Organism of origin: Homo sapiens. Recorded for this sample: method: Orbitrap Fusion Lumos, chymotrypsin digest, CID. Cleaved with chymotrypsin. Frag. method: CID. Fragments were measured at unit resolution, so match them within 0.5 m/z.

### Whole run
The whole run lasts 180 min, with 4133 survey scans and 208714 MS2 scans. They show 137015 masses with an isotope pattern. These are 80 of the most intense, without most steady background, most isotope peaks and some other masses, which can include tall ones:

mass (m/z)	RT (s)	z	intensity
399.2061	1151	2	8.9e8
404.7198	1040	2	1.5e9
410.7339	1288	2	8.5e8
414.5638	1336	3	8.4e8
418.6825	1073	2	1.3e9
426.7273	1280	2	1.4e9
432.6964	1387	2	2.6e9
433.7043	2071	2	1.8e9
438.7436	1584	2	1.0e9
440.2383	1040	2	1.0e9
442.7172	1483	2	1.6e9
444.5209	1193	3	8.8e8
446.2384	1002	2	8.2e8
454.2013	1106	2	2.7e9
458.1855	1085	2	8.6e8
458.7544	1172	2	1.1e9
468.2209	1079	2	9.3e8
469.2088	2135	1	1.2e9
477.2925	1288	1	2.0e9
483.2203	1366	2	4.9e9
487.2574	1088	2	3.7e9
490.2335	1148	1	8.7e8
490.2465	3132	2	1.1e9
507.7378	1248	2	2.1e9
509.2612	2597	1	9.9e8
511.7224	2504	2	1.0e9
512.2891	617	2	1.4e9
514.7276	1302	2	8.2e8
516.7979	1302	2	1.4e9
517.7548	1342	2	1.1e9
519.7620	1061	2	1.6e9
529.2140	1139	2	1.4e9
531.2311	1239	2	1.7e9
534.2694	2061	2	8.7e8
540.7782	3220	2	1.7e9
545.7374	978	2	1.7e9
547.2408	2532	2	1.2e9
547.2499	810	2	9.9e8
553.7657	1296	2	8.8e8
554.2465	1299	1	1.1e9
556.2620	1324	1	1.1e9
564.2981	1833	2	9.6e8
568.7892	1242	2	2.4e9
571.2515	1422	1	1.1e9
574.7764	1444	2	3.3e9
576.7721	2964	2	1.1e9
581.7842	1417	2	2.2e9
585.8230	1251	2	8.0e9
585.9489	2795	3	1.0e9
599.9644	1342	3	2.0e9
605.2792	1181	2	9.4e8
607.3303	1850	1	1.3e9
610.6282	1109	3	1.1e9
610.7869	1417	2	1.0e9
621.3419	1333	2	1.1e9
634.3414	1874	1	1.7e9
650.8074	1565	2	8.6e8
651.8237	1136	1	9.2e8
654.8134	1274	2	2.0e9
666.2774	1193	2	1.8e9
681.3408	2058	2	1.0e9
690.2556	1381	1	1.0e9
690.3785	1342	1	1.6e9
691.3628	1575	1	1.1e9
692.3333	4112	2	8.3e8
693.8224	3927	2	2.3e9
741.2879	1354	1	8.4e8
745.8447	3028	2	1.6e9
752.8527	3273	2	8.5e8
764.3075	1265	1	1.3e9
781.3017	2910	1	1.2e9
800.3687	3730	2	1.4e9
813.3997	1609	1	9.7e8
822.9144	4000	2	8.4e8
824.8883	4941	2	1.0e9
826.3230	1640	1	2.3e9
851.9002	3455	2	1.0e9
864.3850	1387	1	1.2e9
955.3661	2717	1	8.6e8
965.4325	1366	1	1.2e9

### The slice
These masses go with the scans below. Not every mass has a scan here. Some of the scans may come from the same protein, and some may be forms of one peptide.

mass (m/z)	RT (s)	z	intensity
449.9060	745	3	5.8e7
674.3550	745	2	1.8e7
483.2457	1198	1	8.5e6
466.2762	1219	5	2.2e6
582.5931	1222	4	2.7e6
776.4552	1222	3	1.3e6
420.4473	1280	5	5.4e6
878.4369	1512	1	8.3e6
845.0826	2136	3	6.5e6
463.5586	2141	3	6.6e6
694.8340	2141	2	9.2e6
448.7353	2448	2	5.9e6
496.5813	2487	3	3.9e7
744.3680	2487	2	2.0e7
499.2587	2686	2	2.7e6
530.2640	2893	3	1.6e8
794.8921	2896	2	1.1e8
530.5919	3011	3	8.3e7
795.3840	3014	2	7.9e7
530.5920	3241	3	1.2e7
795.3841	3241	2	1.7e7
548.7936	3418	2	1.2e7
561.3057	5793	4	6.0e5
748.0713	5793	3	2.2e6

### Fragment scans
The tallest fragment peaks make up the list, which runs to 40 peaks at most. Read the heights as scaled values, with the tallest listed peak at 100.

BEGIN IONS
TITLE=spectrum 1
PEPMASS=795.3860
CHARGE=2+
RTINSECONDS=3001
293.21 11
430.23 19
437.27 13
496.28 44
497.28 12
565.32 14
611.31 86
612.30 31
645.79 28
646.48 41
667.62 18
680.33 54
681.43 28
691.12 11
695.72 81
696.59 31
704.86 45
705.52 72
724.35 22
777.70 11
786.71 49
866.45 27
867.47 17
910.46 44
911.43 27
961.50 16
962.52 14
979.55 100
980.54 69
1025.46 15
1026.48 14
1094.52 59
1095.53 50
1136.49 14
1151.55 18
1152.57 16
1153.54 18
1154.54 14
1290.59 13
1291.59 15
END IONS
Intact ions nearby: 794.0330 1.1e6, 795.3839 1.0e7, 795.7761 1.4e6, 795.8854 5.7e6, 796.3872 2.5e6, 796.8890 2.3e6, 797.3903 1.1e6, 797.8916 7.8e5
Call: TVVHQDWLN[+0.9840]GKEY 99%
Protein: Immunoglobulin heavy constant gamma 2 (IGHG2, P01859)
Peak annotations: 496.28 = y4; 611.31 = y5; 724.35 = y6; 910.46 = y7; 1025.46 = y8; 1153.54 = y9; 1290.59 = y10; 645.79 = y10++; 437.27 = b4; 565.32 = b5; 680.33 = b6; 866.45 = b7; 979.55 = b8; 1094.52 = b9; 1151.55 = b10; 704.86 = b12++; 293.21 = y2-H2O; 1136.49 = y9-NH3; 961.50 = b8-H2O; 786.71 = prec-H2O++; 497.28 = y4 M+1; 612.30 = y5 M+1; 681.43 = b6 M+1; 867.47 = b7 M+1; 911.43 = y7 M+1; 980.54 = b8 M+1; 1095.53 = b9 M+1; 1152.57 = b10 M+1; 1154.54 = y9 M+1

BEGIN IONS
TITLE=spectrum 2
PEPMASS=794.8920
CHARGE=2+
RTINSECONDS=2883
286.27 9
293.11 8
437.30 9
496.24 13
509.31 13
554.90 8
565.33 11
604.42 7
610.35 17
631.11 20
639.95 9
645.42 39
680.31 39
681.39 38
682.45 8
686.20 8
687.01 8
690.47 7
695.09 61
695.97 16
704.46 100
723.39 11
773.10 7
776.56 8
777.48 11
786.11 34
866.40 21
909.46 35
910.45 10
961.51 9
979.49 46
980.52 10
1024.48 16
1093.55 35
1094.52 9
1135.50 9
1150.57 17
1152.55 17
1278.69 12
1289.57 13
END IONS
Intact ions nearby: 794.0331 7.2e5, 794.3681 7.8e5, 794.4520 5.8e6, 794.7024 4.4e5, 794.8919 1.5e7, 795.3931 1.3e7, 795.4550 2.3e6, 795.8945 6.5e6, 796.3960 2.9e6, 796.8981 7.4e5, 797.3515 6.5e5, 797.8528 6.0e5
Against scan 1, the neutral mass is about 0.99 Da lighter. The peaks in common include that scan's b4, b5, b6, b7, b8, b12++, y4 and y10++.
Call: TVVHQDWLNGKEY 99%
Protein: Immunoglobulin heavy constant gamma 2 (IGHG2, P01859)
Peak annotations: 496.24 = y4; 610.35 = y5; 723.39 = y6; 909.46 = y7; 1024.48 = y8; 1152.55 = y9; 1289.57 = y10; 645.42 = y10++; 695.09 = y11++; 437.30 = b4; 565.33 = b5; 680.31 = b6; 866.40 = b7; 979.49 = b8; 1093.55 = b9; 1150.57 = b10; 1278.69 = b11; 639.95 = b11++; 704.46 = b12++; 293.11 = y2-H2O; 1135.50 = y9-NH3; 961.51 = b8-H2O; 786.11 = prec-H2O++; 910.45 = y7 M+1; 980.52 = b8 M+1; 1094.52 = b9 M+1

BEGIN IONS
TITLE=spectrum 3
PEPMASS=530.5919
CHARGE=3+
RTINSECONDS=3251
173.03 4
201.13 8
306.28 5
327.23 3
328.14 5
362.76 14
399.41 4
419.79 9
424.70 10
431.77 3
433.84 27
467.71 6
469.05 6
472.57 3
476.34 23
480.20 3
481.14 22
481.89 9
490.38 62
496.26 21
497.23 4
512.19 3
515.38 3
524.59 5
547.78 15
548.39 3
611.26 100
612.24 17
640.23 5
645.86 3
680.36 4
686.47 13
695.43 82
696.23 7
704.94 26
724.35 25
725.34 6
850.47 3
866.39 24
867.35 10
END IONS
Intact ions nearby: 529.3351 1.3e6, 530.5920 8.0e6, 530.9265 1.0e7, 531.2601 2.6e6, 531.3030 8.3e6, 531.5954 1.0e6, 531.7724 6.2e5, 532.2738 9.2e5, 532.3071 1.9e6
The same neutral mass as scan 1, at another charge, but 4 min later. Recurring here: scan 1's b6, b7, b12++, y4, y5, y6 and y10++.
Call: TVVHQDWLN[+0.9840]GKEY 98%
Protein: Immunoglobulin heavy constant gamma 2 (IGHG2, P01859)
Peak annotations: 496.26 = y4; 611.26 = y5; 306.28 = y5++; 724.35 = y6; 362.76 = y6++; 645.86 = y10++; 695.43 = y11++; 201.13 = b2; 680.36 = b6; 866.39 = b7; 433.84 = b7++; 490.38 = b8++; 547.78 = b9++; 640.23 = b11++; 704.94 = b12++; 686.47 = y11-H2O++; 424.70 = b7-H2O++; 173.03 = a2; 524.59 = prec-H2O+++; 497.23 = y4 M+1; 612.24 = y5 M+1; 725.34 = y6 M+1; 867.35 = b7 M+1

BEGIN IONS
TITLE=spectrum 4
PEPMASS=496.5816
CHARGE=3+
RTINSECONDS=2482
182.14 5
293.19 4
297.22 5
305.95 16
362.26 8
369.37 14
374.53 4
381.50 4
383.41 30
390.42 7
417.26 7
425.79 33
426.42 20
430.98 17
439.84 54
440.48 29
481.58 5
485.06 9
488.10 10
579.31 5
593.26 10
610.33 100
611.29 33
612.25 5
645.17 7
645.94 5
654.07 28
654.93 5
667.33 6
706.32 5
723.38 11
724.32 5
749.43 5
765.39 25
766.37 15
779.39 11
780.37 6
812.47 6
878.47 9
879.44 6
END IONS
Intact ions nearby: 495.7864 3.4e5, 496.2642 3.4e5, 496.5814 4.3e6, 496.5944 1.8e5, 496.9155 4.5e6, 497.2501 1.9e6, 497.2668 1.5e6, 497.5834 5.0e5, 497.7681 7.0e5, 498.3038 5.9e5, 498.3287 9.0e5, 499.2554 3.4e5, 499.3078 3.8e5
Compared with scan 2, this peptide measures about 101.05 Da lighter. Shared peaks include scan 2's y5 and y6. Shifted by that mass, divided by the ion's charge: that scan's b6 to 579.31 (b5 here), b7 to 765.39 (b6 here), b8 to 878.47 (b7 here), b12++ to 654.07 (b11++ here).
Call: VVHQDWLNGKEY 90%
Protein: Immunoglobulin heavy constant gamma 2 (IGHG2, P01859)
Peak annotations: 182.14 = y1; 610.33 = y5; 305.95 = y5++; 723.38 = y6; 362.26 = y6++; 579.31 = b5; 765.39 = b6; 383.41 = b6++; 878.47 = b7; 439.84 = b7++; 654.07 = b11++; 293.19 = y2-H2O; 593.26 = y5-NH3; 706.32 = y6-NH3; 430.98 = b7-H2O++ or y10+++; 488.10 = b8-H2O++ or b8-NH3++; 611.29 = y5 M+1; 724.32 = y6 M+1; 766.37 = b6 M+1; 879.44 = b7 M+1

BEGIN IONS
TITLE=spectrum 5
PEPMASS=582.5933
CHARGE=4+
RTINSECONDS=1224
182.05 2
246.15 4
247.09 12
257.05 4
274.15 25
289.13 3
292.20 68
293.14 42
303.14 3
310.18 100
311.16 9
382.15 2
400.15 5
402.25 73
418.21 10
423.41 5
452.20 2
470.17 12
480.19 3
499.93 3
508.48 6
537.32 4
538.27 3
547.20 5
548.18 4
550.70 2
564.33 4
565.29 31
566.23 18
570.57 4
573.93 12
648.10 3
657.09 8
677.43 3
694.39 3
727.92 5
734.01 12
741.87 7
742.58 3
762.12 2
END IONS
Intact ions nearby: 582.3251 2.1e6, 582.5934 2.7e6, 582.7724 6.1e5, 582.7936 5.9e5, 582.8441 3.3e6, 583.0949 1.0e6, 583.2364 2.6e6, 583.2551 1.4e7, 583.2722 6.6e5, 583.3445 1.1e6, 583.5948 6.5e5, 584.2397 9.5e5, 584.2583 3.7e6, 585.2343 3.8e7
Call: KC[+57.0215]KVSNKGLPAPIEKTISKTK 99%
Protein: Immunoglobulin heavy constant gamma 2 (IGHG2, P01859)
Peak annotations: 677.43 = y6; 657.09 = y12++; 741.87 = y14++; 734.01 = y20+++; 289.13 = b2; 762.12 = b14++; 470.17 = y13-H2O+++

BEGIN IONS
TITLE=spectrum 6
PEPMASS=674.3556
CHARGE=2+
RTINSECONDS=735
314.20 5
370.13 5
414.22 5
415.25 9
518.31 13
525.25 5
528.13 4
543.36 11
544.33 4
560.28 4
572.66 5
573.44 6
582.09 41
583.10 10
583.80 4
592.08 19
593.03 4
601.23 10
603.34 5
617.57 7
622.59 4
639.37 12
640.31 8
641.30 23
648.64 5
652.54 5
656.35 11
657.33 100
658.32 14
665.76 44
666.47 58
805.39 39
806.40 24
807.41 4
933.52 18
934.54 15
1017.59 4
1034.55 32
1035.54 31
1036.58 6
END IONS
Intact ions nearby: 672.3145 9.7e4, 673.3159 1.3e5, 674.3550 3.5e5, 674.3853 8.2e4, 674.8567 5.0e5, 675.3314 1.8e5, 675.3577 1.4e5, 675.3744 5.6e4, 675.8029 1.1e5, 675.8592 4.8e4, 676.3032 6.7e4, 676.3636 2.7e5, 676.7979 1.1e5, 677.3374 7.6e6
Call: NAKTKPREEQF 99%
Protein: Immunoglobulin heavy constant gamma 2 (IGHG2, P01859) (or a close relative)
Peak annotations: 805.39 = y6; 933.52 = y7; 1034.55 = y8; 582.09 = y9++; 617.57 = y10++; 314.20 = b3; 415.25 = b4; 543.36 = b5; 592.08 = b10++; 1017.59 = y8-NH3; 525.25 = b5-H2O; 665.76 = prec-H2O++; 544.33 = b5 M+1; 806.40 = y6 M+1

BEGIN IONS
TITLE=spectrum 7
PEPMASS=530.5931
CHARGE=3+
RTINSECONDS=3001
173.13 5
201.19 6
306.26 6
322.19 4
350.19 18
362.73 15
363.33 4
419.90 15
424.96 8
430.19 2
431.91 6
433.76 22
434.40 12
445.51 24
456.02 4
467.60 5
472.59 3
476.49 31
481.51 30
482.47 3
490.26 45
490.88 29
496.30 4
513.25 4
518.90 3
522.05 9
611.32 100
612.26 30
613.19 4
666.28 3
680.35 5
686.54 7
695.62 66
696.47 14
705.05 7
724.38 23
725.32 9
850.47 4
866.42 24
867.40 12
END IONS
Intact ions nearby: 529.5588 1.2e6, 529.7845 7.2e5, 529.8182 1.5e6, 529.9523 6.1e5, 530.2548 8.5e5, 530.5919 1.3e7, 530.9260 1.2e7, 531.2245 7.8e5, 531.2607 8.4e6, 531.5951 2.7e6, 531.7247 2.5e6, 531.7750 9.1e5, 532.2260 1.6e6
The same neutral mass as scan 1, in a different charge state and at about the same time. Recurring here: that scan's b6, b7, b12++, y4, y5 and y6.
Call: TVVHQDWLN[+0.9840]GKEY 98%
Protein: Immunoglobulin heavy constant gamma 2 (IGHG2, P01859)
Peak annotations: 496.30 = y4; 611.32 = y5; 306.26 = y5++; 724.38 = y6; 362.73 = y6++; 456.02 = y7++; 513.25 = y8++; 695.62 = y11++; 201.19 = b2; 680.35 = b6; 866.42 = b7; 433.76 = b7++; 490.26 = b8++; 705.05 = b12++; 481.51 = b8-H2O++; 173.13 = a2; 424.96 = b7-H2O++ or y10-H2O+++; 612.26 = y5 M+1; 725.32 = y6 M+1; 867.40 = b7 M+1

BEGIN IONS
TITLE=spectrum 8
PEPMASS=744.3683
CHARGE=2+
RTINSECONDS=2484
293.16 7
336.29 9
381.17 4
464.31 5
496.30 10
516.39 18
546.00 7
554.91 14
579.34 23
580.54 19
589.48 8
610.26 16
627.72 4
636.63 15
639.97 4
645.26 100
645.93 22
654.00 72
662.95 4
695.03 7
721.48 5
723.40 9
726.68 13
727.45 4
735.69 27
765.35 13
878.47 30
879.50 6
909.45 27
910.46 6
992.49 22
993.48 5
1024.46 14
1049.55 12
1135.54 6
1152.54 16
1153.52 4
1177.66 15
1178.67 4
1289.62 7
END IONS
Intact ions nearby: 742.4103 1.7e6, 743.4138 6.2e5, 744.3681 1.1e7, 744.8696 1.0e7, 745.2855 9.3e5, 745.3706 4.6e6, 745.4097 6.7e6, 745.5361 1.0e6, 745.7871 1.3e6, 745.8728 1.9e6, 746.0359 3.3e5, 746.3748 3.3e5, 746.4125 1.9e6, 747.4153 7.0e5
The same neutral mass as scan 4, in a different charge state and at about the same time. Recurring here: that scan's b5, b6, b7, b11++, y5 and y6.
Call: VVHQDWLNGKEY 99%
Protein: Immunoglobulin heavy constant gamma 2 (IGHG2, P01859)
Peak annotations: 496.30 = y4; 610.26 = y5; 723.40 = y6; 909.45 = y7; 1024.46 = y8; 1152.54 = y9; 645.26 = y10++; 695.03 = y11++; 336.29 = b3; 464.31 = b4; 579.34 = b5; 765.35 = b6; 878.47 = b7; 992.49 = b8; 1049.55 = b9; 1177.66 = b10; 589.48 = b10++; 654.00 = b11++; 293.16 = y2-H2O; 1135.54 = y9-NH3; 735.69 = prec-H2O++; 879.50 = b7 M+1; 910.46 = y7 M+1; 993.48 = b8 M+1; 1153.52 = y9 M+1; 1178.67 = b10 M+1

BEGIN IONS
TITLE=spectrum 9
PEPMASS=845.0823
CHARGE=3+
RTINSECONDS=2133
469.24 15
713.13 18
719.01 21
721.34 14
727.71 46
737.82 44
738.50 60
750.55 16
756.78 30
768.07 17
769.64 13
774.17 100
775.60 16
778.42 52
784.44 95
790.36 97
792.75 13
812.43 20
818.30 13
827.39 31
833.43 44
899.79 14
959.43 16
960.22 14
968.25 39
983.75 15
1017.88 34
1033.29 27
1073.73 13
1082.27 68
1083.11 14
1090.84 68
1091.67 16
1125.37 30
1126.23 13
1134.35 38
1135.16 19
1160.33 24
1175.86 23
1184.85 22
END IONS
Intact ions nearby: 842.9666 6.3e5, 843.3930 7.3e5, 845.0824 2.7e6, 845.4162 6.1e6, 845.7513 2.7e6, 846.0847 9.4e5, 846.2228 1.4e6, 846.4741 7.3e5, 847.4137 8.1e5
Call: VDGVEVHNAKTKPREEQFN[+0.9840]STF 65%; VDGVEVHN[+0.9840]AKTKPREEQFNSTF 15%; another sequence or form 20%
The site of the modification is ambiguous.
Protein: Immunoglobulin heavy constant gamma 2 (IGHG2, P01859), if the peptide is right
Peak annotations (best match): 469.24 = y4; 899.79 = y15++; 968.25 = y16++; 1017.88 = y17++; 1082.27 = y18++; 1160.33 = y20++; 812.43 = y21+++; 1033.29 = b18++; 1090.84 = b19++; 727.71 = b19+++; 1134.35 = b20++; 1184.85 = b21++; 790.36 = b21+++; 1175.86 = b21-H2O++

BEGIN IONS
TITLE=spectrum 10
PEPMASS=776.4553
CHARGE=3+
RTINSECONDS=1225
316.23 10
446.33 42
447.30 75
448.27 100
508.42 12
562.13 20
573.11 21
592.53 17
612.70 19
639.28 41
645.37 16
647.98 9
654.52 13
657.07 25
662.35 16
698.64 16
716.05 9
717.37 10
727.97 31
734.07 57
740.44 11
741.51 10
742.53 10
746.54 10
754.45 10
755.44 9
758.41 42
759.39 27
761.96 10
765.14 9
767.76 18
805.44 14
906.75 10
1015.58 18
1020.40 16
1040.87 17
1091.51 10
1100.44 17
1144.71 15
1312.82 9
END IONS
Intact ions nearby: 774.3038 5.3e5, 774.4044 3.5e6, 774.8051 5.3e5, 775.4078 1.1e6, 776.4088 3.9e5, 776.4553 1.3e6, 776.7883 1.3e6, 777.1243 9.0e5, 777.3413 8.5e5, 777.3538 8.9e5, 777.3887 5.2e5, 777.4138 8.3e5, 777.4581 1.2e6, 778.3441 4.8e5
Same neutral mass as scan 5, in a different charge state and at about the same time. Shared peaks include that scan's b14++, y12++ and y20+++.
Call: KC[+57.0215]KVSNKGLPAPIEKTISKTK 99%
Protein: Immunoglobulin heavy constant gamma 2 (IGHG2, P01859)
Peak annotations: 805.44 = y7; 1144.71 = y10; 573.11 = y10++; 1312.82 = y12; 657.07 = y12++; 906.75 = y17++; 1020.40 = y19++; 1100.44 = y20++; 734.07 = y20+++; 717.37 = b6; 1015.58 = b9; 592.53 = b11++; 761.96 = b14++; 1040.87 = b19++; 727.97 = b20+++; 446.33 = y4-NH3; 647.98 = y12-H2O++; 508.42 = b9++ or b14+++

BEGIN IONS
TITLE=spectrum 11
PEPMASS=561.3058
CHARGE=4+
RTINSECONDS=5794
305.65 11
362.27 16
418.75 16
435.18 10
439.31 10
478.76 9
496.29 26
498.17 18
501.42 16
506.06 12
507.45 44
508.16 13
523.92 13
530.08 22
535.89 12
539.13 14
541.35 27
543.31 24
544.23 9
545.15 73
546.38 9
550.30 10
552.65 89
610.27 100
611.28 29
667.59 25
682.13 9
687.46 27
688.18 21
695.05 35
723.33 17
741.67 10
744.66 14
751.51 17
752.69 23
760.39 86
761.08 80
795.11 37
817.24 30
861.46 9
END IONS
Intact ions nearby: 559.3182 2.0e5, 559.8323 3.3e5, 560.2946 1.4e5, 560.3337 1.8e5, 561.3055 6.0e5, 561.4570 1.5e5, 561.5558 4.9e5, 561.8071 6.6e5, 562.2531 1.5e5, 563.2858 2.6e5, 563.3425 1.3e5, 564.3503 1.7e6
Compared with scan 2, this peptide measures about 653.42 Da heavier. Recurring here: that scan's y4, y5, y6 and y11++.
Call: RVVSVLTVVHQDWLNGKEY 99%
Protein: Immunoglobulin heavy constant gamma 2 (IGHG2, P01859)
Peak annotations: 439.31 = y3; 496.29 = y4; 610.27 = y5; 305.65 = y5++; 723.33 = y6; 362.27 = y6++; 695.05 = y11++; 744.66 = y12++; 795.11 = y13++; 541.35 = b5; 667.59 = b12++; 760.39 = b13++; 507.45 = b13+++; 817.24 = b14++; 545.15 = b14+++; 611.28 = y5 M+1

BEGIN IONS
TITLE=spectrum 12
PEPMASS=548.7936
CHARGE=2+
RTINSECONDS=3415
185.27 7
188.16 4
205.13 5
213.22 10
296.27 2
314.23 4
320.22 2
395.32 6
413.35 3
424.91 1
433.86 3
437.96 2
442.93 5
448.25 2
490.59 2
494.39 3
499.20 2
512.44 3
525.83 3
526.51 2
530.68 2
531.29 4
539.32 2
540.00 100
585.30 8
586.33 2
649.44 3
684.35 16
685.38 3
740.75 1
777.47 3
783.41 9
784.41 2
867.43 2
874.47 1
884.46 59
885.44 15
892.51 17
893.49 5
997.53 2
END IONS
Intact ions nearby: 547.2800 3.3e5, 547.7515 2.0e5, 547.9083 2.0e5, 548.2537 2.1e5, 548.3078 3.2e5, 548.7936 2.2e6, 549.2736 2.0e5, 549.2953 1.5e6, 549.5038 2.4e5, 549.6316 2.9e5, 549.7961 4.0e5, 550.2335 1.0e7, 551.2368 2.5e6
Call: VLTVVHQDW 99%
Protein: Immunoglobulin heavy constant gamma 2 (IGHG2, P01859)
Peak annotations: 205.13 = y1; 320.22 = y2; 448.25 = y3; 585.30 = y4; 684.35 = y5; 783.41 = y6; 884.46 = y7; 442.93 = y7++; 213.22 = b2; 314.23 = b3; 413.35 = b4; 512.44 = b5; 649.44 = b6; 777.47 = b7; 892.51 = b8; 433.86 = y7-H2O++; 296.27 = b3-H2O; 395.32 = b4-H2O; 494.39 = b5-H2O; 874.47 = b8-H2O; 185.27 = a2; 540.00 = prec-H2O++; 586.33 = y4 M+1; 685.38 = y5 M+1; 784.41 = y6 M+1; 885.44 = y7 M+1; 893.49 = b8 M+1

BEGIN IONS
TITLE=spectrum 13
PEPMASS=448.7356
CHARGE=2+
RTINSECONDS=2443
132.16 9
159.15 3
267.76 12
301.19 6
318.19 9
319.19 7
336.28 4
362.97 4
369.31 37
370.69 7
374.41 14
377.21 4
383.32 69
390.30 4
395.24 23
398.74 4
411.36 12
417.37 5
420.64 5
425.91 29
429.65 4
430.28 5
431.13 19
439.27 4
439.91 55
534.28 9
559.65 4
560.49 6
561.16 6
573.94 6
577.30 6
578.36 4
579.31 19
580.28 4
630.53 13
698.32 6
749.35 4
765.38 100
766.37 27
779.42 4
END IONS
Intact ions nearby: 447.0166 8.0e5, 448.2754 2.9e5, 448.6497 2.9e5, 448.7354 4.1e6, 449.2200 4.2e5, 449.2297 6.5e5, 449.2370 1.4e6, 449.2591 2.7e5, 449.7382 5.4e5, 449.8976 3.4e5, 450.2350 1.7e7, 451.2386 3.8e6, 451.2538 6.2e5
Relative to scan 8, this peptide measures about 591.27 Da lighter. The peaks in common include scan 8's b3, b5 and b6. Shifted by that mass: scan 8's y6 to 132.16 (y1 here).
Call: VVHQDWL 99%
Protein: Immunoglobulin heavy constant gamma 2 (IGHG2, P01859)
Peak annotations: 132.16 = y1; 698.32 = y5; 336.28 = b3; 579.31 = b5; 765.38 = b6; 383.32 = b6++; 301.19 = y2-NH3; 779.42 = y6-H2O; 318.19 = y2 or b3-H2O; 439.91 = prec-H2O++; 159.15 = W immonium; 580.28 = b5 M+1; 766.37 = b6 M+1

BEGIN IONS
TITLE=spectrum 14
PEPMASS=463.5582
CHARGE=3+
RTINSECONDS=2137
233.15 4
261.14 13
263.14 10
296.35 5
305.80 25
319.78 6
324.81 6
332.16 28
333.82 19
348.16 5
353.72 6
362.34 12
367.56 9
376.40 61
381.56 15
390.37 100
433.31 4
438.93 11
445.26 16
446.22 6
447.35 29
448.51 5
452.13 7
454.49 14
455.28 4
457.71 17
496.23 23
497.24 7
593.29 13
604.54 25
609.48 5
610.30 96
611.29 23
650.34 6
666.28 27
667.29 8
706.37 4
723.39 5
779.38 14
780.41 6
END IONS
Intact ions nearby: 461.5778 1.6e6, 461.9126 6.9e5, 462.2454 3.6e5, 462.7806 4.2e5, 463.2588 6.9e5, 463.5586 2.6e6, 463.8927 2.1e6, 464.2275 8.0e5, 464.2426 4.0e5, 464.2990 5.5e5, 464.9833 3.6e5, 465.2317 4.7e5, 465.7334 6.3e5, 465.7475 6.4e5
Compared with scan 8, this peptide measures about 99.07 Da lighter. Recurring here: scan 8's y4, y5 and y6. Moved by the same mass, divided by the ion's charge: that scan's b6 to 666.28 (b5 here), b7 to 779.38 (b6 here), b11++ to 604.54 (b10++ here).
Call: VHQDWLNGKEY 99%
Protein: Immunoglobulin heavy constant gamma 2 (IGHG2, P01859)
Peak annotations: 496.23 = y4; 610.30 = y5; 305.80 = y5++; 723.39 = y6; 362.34 = y6++; 666.28 = b5; 333.82 = b5++; 779.38 = b6; 390.37 = b6++; 447.35 = b7++; 604.54 = b10++; 593.29 = y5-NH3; 706.37 = y6-NH3; 348.16 = b3-NH3; 324.81 = b5-H2O++; 457.71 = prec-H2O+++; 497.24 = y4 M+1; 611.29 = y5 M+1; 667.29 = b5 M+1; 780.41 = b6 M+1

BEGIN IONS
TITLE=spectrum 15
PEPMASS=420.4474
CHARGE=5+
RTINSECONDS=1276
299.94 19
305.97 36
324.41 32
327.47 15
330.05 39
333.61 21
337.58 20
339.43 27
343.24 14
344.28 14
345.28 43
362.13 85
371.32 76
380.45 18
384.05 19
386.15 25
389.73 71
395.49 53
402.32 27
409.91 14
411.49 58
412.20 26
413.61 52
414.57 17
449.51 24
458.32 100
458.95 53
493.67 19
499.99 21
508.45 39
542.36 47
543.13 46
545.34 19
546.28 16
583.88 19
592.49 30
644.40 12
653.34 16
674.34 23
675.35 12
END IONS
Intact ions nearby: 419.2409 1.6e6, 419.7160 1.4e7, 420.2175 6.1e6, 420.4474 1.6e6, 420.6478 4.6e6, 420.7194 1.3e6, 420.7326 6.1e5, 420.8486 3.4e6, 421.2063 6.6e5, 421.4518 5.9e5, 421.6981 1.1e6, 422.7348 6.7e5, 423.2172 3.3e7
Call: KC[+57.0215]KVSNKGLPAPIEKTISK 60%; another sequence or form 40%
Protein: Immunoglobulin heavy constant gamma 2 (IGHG2, P01859), if the peptide is right
Peak annotations: 409.91 = y7++; 542.36 = y10++; 362.13 = y10+++; 592.49 = b11++; 395.49 = b11+++; 508.45 = b9++ or b14+++

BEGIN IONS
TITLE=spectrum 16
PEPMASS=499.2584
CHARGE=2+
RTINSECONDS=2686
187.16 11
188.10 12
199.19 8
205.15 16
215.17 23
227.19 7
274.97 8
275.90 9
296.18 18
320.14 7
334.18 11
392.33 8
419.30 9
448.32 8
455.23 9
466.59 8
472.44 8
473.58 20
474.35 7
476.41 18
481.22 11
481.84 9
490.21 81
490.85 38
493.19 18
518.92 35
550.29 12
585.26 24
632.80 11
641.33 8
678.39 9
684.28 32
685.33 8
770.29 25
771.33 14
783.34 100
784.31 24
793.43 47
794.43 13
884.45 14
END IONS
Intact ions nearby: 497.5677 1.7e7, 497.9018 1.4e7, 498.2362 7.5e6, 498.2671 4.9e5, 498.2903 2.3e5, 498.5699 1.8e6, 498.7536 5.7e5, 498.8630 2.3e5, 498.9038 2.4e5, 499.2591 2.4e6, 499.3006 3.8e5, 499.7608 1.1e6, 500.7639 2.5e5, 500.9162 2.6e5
Against scan 12, the neutral mass is about 99.07 Da lighter. Recurring here: that scan's y1, y2, y3, y4, y5, y6 and y7. Moved by the same mass: scan 12's b3 to 215.17 (b2 here), b6 to 550.29 (b5 here), b7 to 678.39 (b6 here), b8 to 793.43 (b7 here).
Call: LTVVHQDW 99%
Protein: Immunoglobulin heavy constant gamma 2 (IGHG2, P01859)
Peak annotations: 205.15 = y1; 320.14 = y2; 448.32 = y3; 585.26 = y4; 684.28 = y5; 783.34 = y6; 392.33 = y6++; 884.45 = y7; 215.17 = b2; 550.29 = b5; 275.90 = b5++; 678.39 = b6; 793.43 = b7; 188.10 = y1-NH3; 296.18 = b3-H2O; 187.16 = a2; 490.21 = prec-H2O++; 685.33 = y5 M+1; 784.31 = y6 M+1; 794.43 = b7 M+1

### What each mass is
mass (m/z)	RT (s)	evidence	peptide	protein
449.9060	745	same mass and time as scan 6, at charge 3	NAKTKPREEQF	IGHG2 (or a close relative)
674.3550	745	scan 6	NAKTKPREEQF	IGHG2 (or a close relative)
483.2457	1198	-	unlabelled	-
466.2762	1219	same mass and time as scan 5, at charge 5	KC[+57.0215]KVSNKGLPAPIEKTISKTK	IGHG2
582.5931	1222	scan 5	KC[+57.0215]KVSNKGLPAPIEKTISKTK	IGHG2
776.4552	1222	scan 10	KC[+57.0215]KVSNKGLPAPIEKTISKTK	IGHG2
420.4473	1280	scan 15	KC[+57.0215]KVSNKGLPAPIEKTISK (uncertain)	IGHG2, if the peptide is right
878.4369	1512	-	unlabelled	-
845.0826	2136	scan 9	VDGVEVHNAKTKPREEQFN[+0.9840]STF (uncertain)	IGHG2, if the peptide is right
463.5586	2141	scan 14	VHQDWLNGKEY	IGHG2
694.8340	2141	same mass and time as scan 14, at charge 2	VHQDWLNGKEY	IGHG2
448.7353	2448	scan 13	VVHQDWL	IGHG2
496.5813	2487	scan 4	VVHQDWLNGKEY	IGHG2
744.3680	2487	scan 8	VVHQDWLNGKEY	IGHG2
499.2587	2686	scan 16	LTVVHQDW	IGHG2
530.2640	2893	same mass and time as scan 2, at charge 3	TVVHQDWLNGKEY	IGHG2
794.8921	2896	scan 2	TVVHQDWLNGKEY	IGHG2
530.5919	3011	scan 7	TVVHQDWLN[+0.9840]GKEY	IGHG2
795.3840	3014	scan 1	TVVHQDWLN[+0.9840]GKEY	IGHG2
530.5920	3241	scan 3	TVVHQDWLN[+0.9840]GKEY	IGHG2
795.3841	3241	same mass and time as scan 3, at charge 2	TVVHQDWLN[+0.9840]GKEY	IGHG2
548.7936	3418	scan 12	VLTVVHQDW	IGHG2
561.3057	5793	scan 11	RVVSVLTVVHQDWLNGKEY	IGHG2
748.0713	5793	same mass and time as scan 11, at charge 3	RVVSVLTVVHQDWLNGKEY	IGHG2

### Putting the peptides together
- Scans 1, 2, 3, 4, 5, 6, 7, 8, 10, 11, 12, 13, 14 and 16: 9 peptides of Immunoglobulin heavy constant gamma 2 (IGHG2, P01859). These scans cover residues 165-175 and 180-219 of its 395 residues. 1 of the peptides could also come from a close relative. Scans 9 and 15 may belong here too.